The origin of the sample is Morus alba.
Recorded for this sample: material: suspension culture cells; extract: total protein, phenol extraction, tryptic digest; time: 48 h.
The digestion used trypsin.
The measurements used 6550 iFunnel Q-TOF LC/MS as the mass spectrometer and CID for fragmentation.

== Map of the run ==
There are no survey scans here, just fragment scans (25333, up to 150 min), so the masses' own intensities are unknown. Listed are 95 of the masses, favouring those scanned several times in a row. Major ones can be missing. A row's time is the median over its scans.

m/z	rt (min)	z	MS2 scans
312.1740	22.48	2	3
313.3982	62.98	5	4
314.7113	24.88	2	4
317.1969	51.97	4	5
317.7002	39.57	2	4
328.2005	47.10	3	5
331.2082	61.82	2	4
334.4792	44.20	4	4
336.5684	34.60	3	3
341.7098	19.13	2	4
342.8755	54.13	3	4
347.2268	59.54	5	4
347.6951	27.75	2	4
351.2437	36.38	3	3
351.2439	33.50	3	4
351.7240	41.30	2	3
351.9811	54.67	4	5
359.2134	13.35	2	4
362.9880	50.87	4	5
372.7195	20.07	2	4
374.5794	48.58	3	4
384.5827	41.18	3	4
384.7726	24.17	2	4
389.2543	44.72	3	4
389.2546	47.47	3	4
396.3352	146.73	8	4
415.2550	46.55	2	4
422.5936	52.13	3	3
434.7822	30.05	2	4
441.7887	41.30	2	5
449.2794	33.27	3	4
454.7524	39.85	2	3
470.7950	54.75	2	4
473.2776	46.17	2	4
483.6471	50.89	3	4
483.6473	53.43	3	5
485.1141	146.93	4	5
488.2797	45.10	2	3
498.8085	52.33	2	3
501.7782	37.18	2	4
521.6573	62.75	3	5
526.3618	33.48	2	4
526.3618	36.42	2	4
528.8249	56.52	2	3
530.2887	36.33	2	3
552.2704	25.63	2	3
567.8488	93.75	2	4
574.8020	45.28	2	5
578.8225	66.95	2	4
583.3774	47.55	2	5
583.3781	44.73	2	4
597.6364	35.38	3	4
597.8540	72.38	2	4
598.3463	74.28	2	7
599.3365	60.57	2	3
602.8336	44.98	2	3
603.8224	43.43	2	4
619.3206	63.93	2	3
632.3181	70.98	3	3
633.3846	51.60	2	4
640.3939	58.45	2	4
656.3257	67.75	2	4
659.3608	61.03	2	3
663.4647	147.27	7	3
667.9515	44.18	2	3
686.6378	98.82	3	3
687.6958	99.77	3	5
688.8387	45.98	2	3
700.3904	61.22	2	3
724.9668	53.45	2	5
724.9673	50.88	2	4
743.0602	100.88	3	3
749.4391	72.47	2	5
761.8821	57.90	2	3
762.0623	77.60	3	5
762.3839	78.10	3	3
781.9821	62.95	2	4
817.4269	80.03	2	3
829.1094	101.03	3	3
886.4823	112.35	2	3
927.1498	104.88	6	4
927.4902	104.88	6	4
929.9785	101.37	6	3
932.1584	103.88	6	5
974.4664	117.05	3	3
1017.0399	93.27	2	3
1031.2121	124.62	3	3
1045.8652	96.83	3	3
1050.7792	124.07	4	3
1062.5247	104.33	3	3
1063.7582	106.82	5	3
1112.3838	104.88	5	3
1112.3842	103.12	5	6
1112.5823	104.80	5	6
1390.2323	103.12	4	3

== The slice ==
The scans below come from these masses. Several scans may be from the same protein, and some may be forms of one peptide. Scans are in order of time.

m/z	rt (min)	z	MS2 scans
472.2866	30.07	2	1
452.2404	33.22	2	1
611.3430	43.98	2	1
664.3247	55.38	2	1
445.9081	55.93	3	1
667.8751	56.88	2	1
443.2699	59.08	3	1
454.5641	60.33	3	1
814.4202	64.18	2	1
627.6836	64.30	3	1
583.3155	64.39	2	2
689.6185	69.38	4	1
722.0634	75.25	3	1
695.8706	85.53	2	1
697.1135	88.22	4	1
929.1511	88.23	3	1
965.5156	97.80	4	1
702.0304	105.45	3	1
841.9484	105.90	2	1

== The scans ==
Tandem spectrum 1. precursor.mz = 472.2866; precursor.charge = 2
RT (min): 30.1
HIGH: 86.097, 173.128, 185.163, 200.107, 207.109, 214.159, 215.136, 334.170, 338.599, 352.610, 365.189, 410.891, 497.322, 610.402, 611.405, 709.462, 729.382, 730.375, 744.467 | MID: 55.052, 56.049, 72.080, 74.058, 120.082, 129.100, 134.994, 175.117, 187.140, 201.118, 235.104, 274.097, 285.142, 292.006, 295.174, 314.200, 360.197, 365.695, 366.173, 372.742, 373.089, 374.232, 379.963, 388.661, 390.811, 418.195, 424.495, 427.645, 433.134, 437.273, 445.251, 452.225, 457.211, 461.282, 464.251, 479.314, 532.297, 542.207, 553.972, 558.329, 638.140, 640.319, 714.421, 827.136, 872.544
Best match: AYVLPRPK
How sure: likely
Could also be: -
From: 60S ribosomal protein L4 (L484_003849, W9S2S7, Morus notabilis), if the peptide is right
Fragment matches:
- immonium V, 72.080
- immonium L/I, 86.097
- y(1)-18, 129.100
- a(2), 207.109
- b(2), 235.104
- b(3), 334.170
- y(4), 497.322
- y(5), 610.402
- y(6), 709.462
- y(7), 872.544

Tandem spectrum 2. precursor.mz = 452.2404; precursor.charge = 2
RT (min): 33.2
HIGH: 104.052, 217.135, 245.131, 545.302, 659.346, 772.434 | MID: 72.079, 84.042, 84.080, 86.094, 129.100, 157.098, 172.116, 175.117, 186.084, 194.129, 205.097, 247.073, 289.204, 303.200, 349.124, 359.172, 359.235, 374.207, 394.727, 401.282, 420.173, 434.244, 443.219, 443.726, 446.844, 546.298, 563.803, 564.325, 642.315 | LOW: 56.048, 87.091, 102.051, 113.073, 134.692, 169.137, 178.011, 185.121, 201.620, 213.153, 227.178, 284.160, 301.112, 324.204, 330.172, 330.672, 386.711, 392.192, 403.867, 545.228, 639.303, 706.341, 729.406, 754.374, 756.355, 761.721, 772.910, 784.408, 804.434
Best match: MLNADLAR
How sure: confident
Could also be: -
From: 60S ribosomal protein L4 (L484_003849, W9S2S7, Morus notabilis)
Fragment matches:
- immonium L/I, 86.094
- immonium M, 104.052
- y(1), 175.117
- internal-NA, 186.084
- a(2), 217.135
- b(2), 245.131
- internal-NAD, 301.112
- y(6)^2, 330.172
- b(3), 359.172
- y(3), 359.235
- y(7)^2, 386.711
- parent-17^2, 443.726
- b(5), 545.228
- y(5), 545.302
- y(6)-17, 642.315
- y(6), 659.346
- y(7), 772.434

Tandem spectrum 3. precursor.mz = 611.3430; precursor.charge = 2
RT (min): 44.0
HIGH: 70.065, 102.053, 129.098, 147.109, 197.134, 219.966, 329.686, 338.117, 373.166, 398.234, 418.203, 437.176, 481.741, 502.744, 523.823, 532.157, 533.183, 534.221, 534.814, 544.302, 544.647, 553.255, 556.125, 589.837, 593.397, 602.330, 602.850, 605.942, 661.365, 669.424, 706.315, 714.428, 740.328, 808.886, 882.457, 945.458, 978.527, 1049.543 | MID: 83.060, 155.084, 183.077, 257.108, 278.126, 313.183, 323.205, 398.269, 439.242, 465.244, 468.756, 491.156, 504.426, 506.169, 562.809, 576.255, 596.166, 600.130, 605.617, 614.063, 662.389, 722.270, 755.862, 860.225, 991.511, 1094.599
Best match: PGPVSDPSKLPK
How sure: unlikely
Could also be: -
From: Glutamine synthetase (L484_004957, W9SA98, Morus notabilis), if the peptide is right
Fragment matches:
- immonium P, 70.065
- y(1), 147.109
- b(2), 155.084
- b(6), 553.255
- y(11)^2, 562.809
- parent-18^2, 602.330
- y(6), 669.424
- b(10), 978.527

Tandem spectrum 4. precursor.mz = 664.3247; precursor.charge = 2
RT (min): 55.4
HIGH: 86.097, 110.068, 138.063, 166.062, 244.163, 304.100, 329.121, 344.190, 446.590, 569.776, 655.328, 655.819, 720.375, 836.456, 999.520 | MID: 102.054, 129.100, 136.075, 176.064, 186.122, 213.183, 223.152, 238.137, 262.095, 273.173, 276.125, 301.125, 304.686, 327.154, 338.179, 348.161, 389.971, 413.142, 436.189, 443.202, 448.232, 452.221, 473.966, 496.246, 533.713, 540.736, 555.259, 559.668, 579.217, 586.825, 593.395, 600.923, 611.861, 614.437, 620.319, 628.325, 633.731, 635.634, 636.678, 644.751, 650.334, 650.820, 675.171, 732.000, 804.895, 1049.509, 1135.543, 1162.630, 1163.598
Best match: [Formyl]-HYYSIAINYR
How sure: likely
Could also be: -
From: 26S proteasome non-ATPase regulatory subunit 14 (L484_003377, W9R085, Morus notabilis), if the peptide is right
Fragment matches:
- immonium L/I, 86.097
- immonium H, 110.068
- immonium Y, 136.075
- a(1), 138.063
- b(1), 166.062
- a(2), 301.125
- b(2), 329.121
- y(2), 338.179
- y(3), 452.221
- b(4), 579.217
- y(7), 836.456
- y(8), 999.520

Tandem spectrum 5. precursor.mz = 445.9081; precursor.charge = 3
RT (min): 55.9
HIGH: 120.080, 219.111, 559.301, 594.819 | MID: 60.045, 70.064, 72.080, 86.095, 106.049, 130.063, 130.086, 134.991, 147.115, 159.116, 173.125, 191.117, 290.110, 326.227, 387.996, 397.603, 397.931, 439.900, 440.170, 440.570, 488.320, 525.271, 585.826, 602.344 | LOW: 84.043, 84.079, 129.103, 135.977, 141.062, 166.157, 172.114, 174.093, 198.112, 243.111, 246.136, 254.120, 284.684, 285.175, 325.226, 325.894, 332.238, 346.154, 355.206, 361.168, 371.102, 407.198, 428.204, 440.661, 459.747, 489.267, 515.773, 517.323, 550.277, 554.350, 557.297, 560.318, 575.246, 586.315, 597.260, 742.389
Best match: FASLRDEWALK
How sure: probable
Could also be: -
From: Pyrophosphate--fructose 6-phosphate 1-phosphotransferase subunit beta (PFP-BETA, W9RHD5, Morus notabilis)
Fragment matches:
- immonium S, 60.045
- immonium E-18, 84.043
- immonium L/I, 86.095
- immonium F, 120.080
- y(1)-18, 129.103
- y(1)-17, 130.086
- y(1), 147.115
- a(2), 191.117
- b(2), 219.111
- parent-18^3, 439.900
- y(4), 517.323
- y(9)^2, 559.301
- y(10)-18^2, 585.826
- y(10)-17^2, 586.315
- y(10)^2, 594.819

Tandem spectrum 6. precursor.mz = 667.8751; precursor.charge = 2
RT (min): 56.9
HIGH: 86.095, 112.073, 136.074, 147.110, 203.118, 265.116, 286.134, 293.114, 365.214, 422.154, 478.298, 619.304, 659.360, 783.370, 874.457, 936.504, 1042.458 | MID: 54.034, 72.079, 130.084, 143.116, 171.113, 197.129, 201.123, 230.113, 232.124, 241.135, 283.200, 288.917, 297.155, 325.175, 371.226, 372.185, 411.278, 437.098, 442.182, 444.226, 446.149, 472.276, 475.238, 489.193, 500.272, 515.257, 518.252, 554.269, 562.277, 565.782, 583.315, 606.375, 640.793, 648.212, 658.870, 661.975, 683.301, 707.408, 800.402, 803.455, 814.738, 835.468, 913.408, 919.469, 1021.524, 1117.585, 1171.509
Best match: LGDLTQTQIFAK
How sure: probable
Could also be: -
From: Pyruvate kinase (L484_016818, W9S4J3, Morus notabilis)
Fragment matches:
- immonium L/I, 86.095
- y(1)-17, 130.084
- a(2), 143.116
- y(1), 147.110
- b(2), 171.113
- y(2)-17, 201.123
- b(3), 286.134
- y(3), 365.214
- a(5), 472.276
- y(4), 478.298
- b(5), 500.272
- parent-18^2, 658.870
- parent-17^2, 659.360
- y(6), 707.408
- y(7), 835.468
- y(8)-17, 919.469
- y(8), 936.504
- b(10), 1117.585
Probably co-isolated: YEEMVEFMEK (2+, m/z 667.79): b(2) 293.114, b(3) 422.154, y(5) 683.301, y(7) 913.408, y(8) 1042.458

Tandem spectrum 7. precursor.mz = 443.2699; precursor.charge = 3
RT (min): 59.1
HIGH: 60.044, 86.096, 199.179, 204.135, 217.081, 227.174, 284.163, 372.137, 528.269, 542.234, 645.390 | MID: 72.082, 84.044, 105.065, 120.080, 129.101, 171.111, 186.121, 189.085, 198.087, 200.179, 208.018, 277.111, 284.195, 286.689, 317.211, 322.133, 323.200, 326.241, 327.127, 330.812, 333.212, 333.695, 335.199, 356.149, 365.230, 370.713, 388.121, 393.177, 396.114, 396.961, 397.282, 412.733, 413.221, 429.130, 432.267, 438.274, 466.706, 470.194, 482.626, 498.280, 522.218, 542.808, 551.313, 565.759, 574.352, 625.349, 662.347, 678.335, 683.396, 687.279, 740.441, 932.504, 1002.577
Best match: LLVAASQAGSLIGK
How sure: probable
Could also be: -
From: Poly(RC)-binding protein 1 (L484_024555, W9RHP7, Morus notabilis)
Fragment matches:
- immonium S, 60.044
- immonium V, 72.082
- immonium Q-17, 84.044
- immonium L/I, 86.096
- y(1)-18, 129.101
- y(2)-18, 186.121
- a(2), 199.179
- y(2), 204.135
- b(2), 227.174
- internal-LVA, 284.195
- y(3), 317.211
- y(7)^2, 323.200
- b(3), 326.241
- b(4), 397.282
- y(12)-17^2, 542.808
- y(12)^2, 551.313
- y(6), 574.352
- y(7), 645.390
- b(7), 683.396

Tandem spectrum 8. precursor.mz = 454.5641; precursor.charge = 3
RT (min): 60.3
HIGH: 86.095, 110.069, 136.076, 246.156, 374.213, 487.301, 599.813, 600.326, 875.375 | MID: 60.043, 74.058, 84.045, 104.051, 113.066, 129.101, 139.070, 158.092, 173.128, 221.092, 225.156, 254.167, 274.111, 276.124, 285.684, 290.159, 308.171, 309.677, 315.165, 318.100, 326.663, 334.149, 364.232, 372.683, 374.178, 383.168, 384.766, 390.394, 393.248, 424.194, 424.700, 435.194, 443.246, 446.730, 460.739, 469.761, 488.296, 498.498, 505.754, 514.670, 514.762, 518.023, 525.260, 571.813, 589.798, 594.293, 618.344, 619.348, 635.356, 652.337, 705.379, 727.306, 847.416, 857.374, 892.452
Best match: YGLHWSMLQAR
How sure: confident
Could also be: -
From: L-ascorbate oxidase-like protein (L484_013221, W9SSL4, Morus notabilis)
Fragment matches:
- immonium Q-17, 84.045
- immonium L/I, 86.095
- immonium M, 104.051
- immonium H, 110.069
- immonium Y, 136.076
- y(1)-17, 158.092
- b(2), 221.092
- y(2), 246.156
- y(5)^2, 309.677
- b(6)^2, 372.683
- y(3), 374.213
- y(4), 487.301
- y(8)-18^2, 505.754
- y(8)^2, 514.762
- b(10)^2, 594.293
- y(10)^2, 599.813
- y(5), 618.344
- y(6), 705.379
- b(7)-18, 857.374
- b(7), 875.375

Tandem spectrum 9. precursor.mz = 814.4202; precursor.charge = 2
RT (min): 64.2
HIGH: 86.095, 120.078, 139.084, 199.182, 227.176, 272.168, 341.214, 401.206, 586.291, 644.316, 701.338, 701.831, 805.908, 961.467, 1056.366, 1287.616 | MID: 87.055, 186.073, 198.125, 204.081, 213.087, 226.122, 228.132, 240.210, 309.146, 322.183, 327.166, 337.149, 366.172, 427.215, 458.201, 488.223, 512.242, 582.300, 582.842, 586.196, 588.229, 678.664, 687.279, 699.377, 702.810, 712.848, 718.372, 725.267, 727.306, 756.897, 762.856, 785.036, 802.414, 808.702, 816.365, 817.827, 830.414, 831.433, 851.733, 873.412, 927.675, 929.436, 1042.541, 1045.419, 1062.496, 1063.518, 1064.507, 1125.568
Best match: LINPQTMMLGQEPR
How sure: confident
Could also be: -
From: 26S proteasome non-ATPase regulatory subunit 14 (L484_003377, W9R085, Morus notabilis)
Fragment matches:
- immonium L/I, 86.095
- immonium N, 87.055
- a(2), 199.182
- b(2), 227.176
- internal-IN, 228.132
- y(2), 272.168
- internal-PQT, 327.166
- b(3), 341.214
- y(4)-17, 512.242
- y(5), 586.291
- y(11)^2, 644.316
- y(6), 699.377
- y(12)^2, 701.338
- parent-17^2, 805.908
- y(7), 830.414
- y(8), 961.467
- b(9), 1042.541
- y(9), 1062.496
- y(11), 1287.616

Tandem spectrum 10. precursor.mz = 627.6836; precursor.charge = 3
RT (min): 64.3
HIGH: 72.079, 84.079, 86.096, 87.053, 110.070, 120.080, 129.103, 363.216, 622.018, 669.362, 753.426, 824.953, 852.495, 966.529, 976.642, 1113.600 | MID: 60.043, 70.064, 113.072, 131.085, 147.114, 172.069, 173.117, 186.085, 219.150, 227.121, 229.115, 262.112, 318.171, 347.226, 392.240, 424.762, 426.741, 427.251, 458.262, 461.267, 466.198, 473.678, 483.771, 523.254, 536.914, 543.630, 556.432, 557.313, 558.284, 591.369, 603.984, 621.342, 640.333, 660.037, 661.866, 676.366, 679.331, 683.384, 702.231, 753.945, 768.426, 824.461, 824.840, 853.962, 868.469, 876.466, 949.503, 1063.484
Best match: ASIRPDIVNFVHANISK
How sure: confident
Could also be: -
From: 60S ribosomal protein L4 (L484_003849, W9S2S7, Morus notabilis)
Fragment matches:
- immonium S, 60.043
- immonium P, 70.064
- immonium V, 72.079
- immonium L/I, 86.096
- immonium H, 110.070
- immonium F, 120.080
- y(1)-18, 129.103
- y(1), 147.114
- internal-AN, 186.085
- internal-DI, 229.115
- y(3), 347.226
- y(8)^2, 458.262
- y(4), 461.267
- b(9)^2, 483.771
- b(10)^2, 557.313
- y(11)^2, 621.342
- parent-17^3, 622.018
- b(6), 640.333
- y(6), 669.362
- b(7), 753.426
- y(7), 768.426
- b(15)^2, 824.461
- b(8), 852.495
- b(9)-17, 949.503
- b(9), 966.529
- b(10), 1113.600

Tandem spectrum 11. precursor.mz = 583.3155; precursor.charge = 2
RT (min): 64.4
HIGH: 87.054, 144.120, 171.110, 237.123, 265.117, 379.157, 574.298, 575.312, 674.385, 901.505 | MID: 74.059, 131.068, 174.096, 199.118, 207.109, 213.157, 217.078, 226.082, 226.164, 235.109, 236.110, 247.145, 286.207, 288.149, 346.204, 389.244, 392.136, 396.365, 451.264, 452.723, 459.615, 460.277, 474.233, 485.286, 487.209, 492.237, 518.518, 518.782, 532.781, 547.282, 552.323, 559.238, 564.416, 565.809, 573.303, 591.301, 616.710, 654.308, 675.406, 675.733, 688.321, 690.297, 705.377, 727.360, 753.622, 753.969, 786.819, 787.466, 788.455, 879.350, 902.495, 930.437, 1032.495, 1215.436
Best match: TYNLVDALTR
How sure: confident
Could also be: -
From: L-ascorbate oxidase-like protein (L484_013221, W9SSL4, Morus notabilis)
Fragment matches:
- a(1), 74.059
- immonium N, 87.054
- internal-LV, 213.157
- a(2), 237.123
- b(2), 265.117
- b(3), 379.157
- y(3), 389.244
- y(8)^2, 451.264
- b(4)-18, 474.233
- b(4), 492.237
- y(9)^2, 532.781
- b(5)-18, 573.303
- parent-18^2, 574.298
- y(5), 575.312
- y(6), 674.385
- b(6)-18, 688.321
- y(7), 787.466
- y(8), 901.505

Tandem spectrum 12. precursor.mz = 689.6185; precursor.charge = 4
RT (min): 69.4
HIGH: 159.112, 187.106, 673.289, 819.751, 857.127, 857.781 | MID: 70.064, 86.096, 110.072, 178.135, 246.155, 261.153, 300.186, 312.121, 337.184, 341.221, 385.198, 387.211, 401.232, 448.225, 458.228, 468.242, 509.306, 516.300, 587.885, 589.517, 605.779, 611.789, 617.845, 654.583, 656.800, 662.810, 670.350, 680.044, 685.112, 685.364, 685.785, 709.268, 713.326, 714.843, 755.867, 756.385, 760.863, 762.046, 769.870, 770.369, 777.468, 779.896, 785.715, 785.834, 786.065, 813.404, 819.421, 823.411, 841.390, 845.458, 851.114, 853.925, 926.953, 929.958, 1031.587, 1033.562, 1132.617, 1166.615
Best match: SVLTAEAILHYSNSHTPASGPLPAPPK
How sure: probable
Could also be: -
From: L-ascorbate oxidase-like protein (L484_013221, W9SSL4, Morus notabilis)
Fragment matches:
- immonium P, 70.064
- immonium L/I, 86.096
- immonium H, 110.072
- a(2), 159.112
- b(2), 187.106
- b(3), 300.186
- y(3), 341.221
- b(4), 401.232
- y(5), 509.306
- y(11)^2, 516.300
- y(14)-17^2, 670.350
- parent-18^4, 685.112
- parent-17^4, 685.364
- y(24)^3, 819.421
- y(24)^3 13C, 819.751
- b(16)-18^2, 853.925
- y(25)^3, 857.127
- y(11), 1031.587
- y(20)-18^2, 1033.562
- y(12), 1132.617

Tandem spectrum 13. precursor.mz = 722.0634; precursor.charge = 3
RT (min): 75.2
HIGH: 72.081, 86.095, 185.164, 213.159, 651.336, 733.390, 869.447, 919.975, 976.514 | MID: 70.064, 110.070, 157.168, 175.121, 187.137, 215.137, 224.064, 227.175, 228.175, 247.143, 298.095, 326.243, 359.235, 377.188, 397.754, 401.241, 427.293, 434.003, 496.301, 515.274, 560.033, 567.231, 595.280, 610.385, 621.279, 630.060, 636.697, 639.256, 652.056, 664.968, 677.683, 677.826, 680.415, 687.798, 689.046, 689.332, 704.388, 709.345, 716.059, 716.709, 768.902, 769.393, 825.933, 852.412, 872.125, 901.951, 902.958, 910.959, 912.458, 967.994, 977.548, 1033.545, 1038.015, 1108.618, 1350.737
Best match: VLLTSNADEISNNIALHLAR
How sure: confident
Could also be: -
From: Uncharacterized protein (L484_010796, W9SIL0, Morus notabilis)
Fragment matches:
- immonium V, 72.081
- immonium L/I, 86.095
- immonium H, 110.070
- y(1), 175.121
- a(2), 185.164
- b(2), 213.159
- internal-LT, 215.137
- internal-LL, 227.175
- b(3), 326.243
- y(3), 359.235
- b(4), 427.293
- y(4), 496.301
- y(6), 680.415
- parent-18^3, 716.059
- y(13)^2, 733.390
- y(14)^2, 768.902
- y(15)^2, 825.933
- y(16)^2, 869.447
- y(17)-18^2, 910.959
- y(17)^2, 919.975
- y(18)-17^2, 967.994
- y(18)^2, 976.514
- y(10), 1108.618
- y(12), 1350.737

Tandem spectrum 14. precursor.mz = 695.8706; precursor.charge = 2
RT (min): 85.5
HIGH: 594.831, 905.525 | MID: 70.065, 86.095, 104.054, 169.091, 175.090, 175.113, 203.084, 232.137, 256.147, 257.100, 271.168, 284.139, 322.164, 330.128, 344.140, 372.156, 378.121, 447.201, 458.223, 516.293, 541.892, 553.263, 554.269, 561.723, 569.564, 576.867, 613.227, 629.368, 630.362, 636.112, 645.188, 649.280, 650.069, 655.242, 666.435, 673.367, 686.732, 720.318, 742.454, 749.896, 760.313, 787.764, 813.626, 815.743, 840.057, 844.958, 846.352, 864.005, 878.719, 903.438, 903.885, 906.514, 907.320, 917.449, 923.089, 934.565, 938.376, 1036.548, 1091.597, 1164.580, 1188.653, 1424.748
Best match: MAPWYLLNAVGR
How sure: confident
Could also be: -
From: Uncharacterized protein (L484_010796, W9SIL0, Morus notabilis)
Fragment matches:
- immonium P, 70.065
- immonium L/I, 86.095
- immonium M, 104.054
- a(2), 175.090
- b(2), 203.084
- y(2), 232.137
- internal-PWY, 447.201
- y(5), 516.293
- y(10)^2, 594.831
- y(6), 629.368
- b(5), 649.280
- internal-PWYLL, 673.367
- y(7), 742.454
- y(8), 905.525
- y(9), 1091.597
- y(10), 1188.653

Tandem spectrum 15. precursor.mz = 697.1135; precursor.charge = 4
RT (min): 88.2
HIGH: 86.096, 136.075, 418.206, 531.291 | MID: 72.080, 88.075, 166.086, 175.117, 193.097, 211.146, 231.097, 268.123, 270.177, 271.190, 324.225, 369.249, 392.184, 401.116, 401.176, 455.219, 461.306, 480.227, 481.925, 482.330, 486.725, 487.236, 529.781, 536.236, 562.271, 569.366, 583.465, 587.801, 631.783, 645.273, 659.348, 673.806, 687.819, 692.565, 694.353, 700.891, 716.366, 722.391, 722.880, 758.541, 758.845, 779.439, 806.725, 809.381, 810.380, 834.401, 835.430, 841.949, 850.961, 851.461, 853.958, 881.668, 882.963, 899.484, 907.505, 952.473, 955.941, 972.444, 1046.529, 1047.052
Best match: IGVVLSGGQAPGGHNVISGIYDYLQDR
How sure: confident
Could also be: -
From: Pyrophosphate--fructose 6-phosphate 1-phosphotransferase subunit beta (PFP-BETA, W9RHD5, Morus notabilis)
Fragment matches:
- immonium V, 72.080
- immonium L/I, 86.096
- immonium Y, 136.075
- y(1), 175.117
- b(3), 270.177
- b(4), 369.249
- internal-IYD, 392.184
- y(3)-17, 401.176
- y(3), 418.206
- b(5), 482.330
- y(7)^2, 486.725
- y(4), 531.291
- internal-PGGHNV, 562.271
- b(6), 569.366
- y(5), 694.353
- b(16)^2, 722.391
- y(6), 809.381
- y(6) 13C, 810.380
- b(19)-18^2, 841.949
- b(19)^2, 850.961
- b(20)^2, 907.505
- y(17)^2, 952.473
- y(7), 972.444
- b(22)^2, 1046.529

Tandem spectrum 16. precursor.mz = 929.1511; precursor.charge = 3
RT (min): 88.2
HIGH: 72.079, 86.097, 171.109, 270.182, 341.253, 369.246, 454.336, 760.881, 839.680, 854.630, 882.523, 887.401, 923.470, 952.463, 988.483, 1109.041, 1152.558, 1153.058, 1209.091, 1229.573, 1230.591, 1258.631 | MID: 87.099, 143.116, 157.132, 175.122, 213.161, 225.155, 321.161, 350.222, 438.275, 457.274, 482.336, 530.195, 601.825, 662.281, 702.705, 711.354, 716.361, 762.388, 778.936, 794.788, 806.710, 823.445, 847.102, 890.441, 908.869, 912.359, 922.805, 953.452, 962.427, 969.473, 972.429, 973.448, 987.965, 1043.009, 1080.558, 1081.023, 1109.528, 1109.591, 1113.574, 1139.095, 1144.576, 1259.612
Same neutral mass as scan 15, at another charge and at about the same time. The peaks in common include scan 15's b(3), b(4), b(5), y(1), y(7) and y(17)^2.
Best match: IGVVLSGGQAPGGHNVISGIYDYLQDR
How sure: probable
Could also be: -
From: Pyrophosphate--fructose 6-phosphate 1-phosphotransferase subunit beta (PFP-BETA, W9RHD5, Morus notabilis)
Fragment matches:
- immonium V, 72.079
- immonium L/I, 86.097
- a(2), 143.116
- b(2), 171.109
- y(1), 175.122
- internal-VL, 213.161
- b(3), 270.182
- a(4), 341.253
- b(4), 369.246
- a(5), 454.336
- b(5), 482.336
- b(17)^2, 778.936
- parent-17^3, 923.470
- y(17)^2, 952.463
- y(7), 972.429
- y(19)-18^2, 1043.009
- y(21)^2, 1109.041
- y(22)^2, 1152.558
- y(22)^2 13C, 1153.058
- y(23)^2, 1209.091
- y(10), 1229.573
- y(24)^2, 1258.631

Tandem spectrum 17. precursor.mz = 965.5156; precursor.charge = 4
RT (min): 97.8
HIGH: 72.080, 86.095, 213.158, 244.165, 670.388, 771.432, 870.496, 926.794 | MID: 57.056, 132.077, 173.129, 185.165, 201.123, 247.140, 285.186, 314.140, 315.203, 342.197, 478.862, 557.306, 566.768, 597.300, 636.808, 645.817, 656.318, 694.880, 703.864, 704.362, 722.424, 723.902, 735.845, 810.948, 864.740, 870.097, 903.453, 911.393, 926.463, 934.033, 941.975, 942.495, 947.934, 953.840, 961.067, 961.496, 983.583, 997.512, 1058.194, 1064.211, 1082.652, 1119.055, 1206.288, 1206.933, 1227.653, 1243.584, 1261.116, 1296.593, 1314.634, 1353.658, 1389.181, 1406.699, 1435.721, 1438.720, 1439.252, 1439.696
Best match: LVEVEGSHTIQNVYDSLDVHVGQSVAVLVTLNQAPK
How sure: probable
Could also be: -
From: L-ascorbate oxidase-like protein (L484_013221, W9SSL4, Morus notabilis)
Fragment matches:
- immonium V, 72.080
- immonium L/I, 86.095
- internal-SL-28, 173.129
- a(2), 185.165
- internal-SL, 201.123
- b(2), 213.158
- y(2), 244.165
- y(3), 315.203
- b(3), 342.197
- y(5), 557.306
- b(11)^2, 597.300
- b(12)-17^2, 645.817
- y(6), 670.388
- b(13)^2, 703.864
- y(7), 771.432
- y(8), 870.496
- b(26)^3, 926.463
- y(9), 983.583
- y(10), 1082.652
- b(25)^2, 1353.658
- b(26)^2, 1389.181
- b(27)^2, 1438.720

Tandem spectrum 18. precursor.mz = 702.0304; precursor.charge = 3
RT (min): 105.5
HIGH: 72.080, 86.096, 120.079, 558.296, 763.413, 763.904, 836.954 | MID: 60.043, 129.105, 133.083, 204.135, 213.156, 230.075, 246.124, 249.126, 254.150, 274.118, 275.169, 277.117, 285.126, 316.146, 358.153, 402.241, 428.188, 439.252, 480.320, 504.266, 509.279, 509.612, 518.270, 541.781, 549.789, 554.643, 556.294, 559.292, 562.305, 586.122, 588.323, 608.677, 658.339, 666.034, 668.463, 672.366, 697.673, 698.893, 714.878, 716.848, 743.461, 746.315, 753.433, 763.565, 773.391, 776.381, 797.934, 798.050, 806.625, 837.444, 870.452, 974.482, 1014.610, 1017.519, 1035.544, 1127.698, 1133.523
Best match: SWTAILVSLDNQGMWNLR
How sure: probable
Could also be: -
From: L-ascorbate oxidase-like protein (L484_013221, W9SSL4, Morus notabilis)
Fragment matches:
- a(1), 60.043
- immonium V, 72.080
- immonium L/I, 86.096
- a(2), 246.124
- b(2), 274.118
- internal-SLD, 316.146
- y(3), 402.241
- b(4)-18, 428.188
- b(5), 559.292
- y(4), 588.323
- b(6), 672.366
- y(12)^2, 716.848
- b(7)-18, 753.433
- y(13)^2, 773.391
- y(6), 776.381
- y(9), 1133.523

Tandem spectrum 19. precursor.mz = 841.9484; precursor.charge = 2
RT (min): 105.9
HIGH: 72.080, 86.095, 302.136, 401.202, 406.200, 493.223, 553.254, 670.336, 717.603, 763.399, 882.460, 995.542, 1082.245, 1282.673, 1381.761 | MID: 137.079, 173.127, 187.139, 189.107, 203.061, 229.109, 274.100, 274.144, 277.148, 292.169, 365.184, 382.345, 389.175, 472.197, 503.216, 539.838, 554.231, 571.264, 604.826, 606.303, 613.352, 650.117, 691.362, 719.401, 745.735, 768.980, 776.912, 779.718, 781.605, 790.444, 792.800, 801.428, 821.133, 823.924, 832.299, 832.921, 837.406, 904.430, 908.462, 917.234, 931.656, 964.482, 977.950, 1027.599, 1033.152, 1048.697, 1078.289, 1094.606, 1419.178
Best match: SDVVSTVIYLISDGSK
How sure: confident
Could also be: -
From: Uncharacterized protein (L484_010796, W9SIL0, Morus notabilis)
Fragment matches:
- immonium V, 72.080
- immonium L/I, 86.095
- a(3), 274.144
- b(3), 302.136
- b(4), 401.202
- y(4), 406.200
- y(5), 493.223
- b(6)-18, 571.264
- y(6), 606.303
- b(7)-18, 670.336
- y(7), 719.401
- b(8), 801.428
- y(8), 882.460
- b(9), 964.482
- y(9), 995.542
- y(10), 1094.606
- y(12), 1282.673
- y(13), 1381.761

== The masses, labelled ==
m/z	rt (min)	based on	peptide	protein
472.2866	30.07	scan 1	AYVLPRPK (uncertain)	60S ribosomal protein L4 (W9S2S7), if the peptide is right
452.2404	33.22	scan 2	MLNADLAR	60S ribosomal protein L4 (W9S2S7)
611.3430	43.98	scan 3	PGPVSDPSKLPK (only a guess)	Glutamine synthetase (W9SA98), if the peptide is right
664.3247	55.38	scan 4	[Formyl]-HYYSIAINYR (uncertain)	26S proteasome non-ATPase regulatory subunit 14 (W9R085), if the peptide is right
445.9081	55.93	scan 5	FASLRDEWALK	PFP-BETA
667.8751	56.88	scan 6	LGDLTQTQIFAK	Pyruvate kinase (W9S4J3)
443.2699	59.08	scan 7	LLVAASQAGSLIGK	Poly(RC)-binding protein 1 (W9RHP7)
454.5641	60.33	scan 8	YGLHWSMLQAR	L-ascorbate oxidase-like protein (W9SSL4)
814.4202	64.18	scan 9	LINPQTMMLGQEPR	26S proteasome non-ATPase regulatory subunit 14 (W9R085)
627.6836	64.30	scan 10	ASIRPDIVNFVHANISK	60S ribosomal protein L4 (W9S2S7)
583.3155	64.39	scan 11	TYNLVDALTR	L-ascorbate oxidase-like protein (W9SSL4)
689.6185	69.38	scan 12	SVLTAEAILHYSNSHTPASGPLPAPPK	L-ascorbate oxidase-like protein (W9SSL4)
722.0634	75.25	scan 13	VLLTSNADEISNNIALHLAR	Uncharacterized protein (W9SIL0)
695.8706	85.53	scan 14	MAPWYLLNAVGR	Uncharacterized protein (W9SIL0)
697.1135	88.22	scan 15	IGVVLSGGQAPGGHNVISGIYDYLQDR	PFP-BETA
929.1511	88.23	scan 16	IGVVLSGGQAPGGHNVISGIYDYLQDR	PFP-BETA
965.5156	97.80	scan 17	LVEVEGSHTIQNVYDSLDVHVGQSVAVLVTLNQAPK	L-ascorbate oxidase-like protein (W9SSL4)
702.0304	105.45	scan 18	SWTAILVSLDNQGMWNLR	L-ascorbate oxidase-like protein (W9SSL4)
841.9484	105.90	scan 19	SDVVSTVIYLISDGSK	Uncharacterized protein (W9SIL0)

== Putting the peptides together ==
- Scans 2 and 10: 2 peptides of 60S ribosomal protein L4 (L484_003849, W9S2S7, Morus notabilis). These scans cover residues 36-52 and 291-298 of its 408 residues. Scan 1 may belong here too.
- Scans 5, 15 and 16: 2 peptides of Pyrophosphate--fructose 6-phosphate 1-phosphotransferase subunit beta (PFP-BETA, W9RHD5, Morus notabilis). These scans cover residues 96-122 and 524-534 of its 565 residues.
- Scans 8, 11, 12, 17 and 18: 5 peptides of L-ascorbate oxidase-like protein (L484_013221, W9SSL4, Morus notabilis). These scans cover residues 238-273, 286-323, 461-470 and 479-496 of its 541 residues.
- Scans 13, 14 and 19: 3 peptides of Uncharacterized protein (L484_010796, W9SIL0, Morus notabilis). These scans cover residues 9-28, 121-132 and 228-243 of its 267 residues.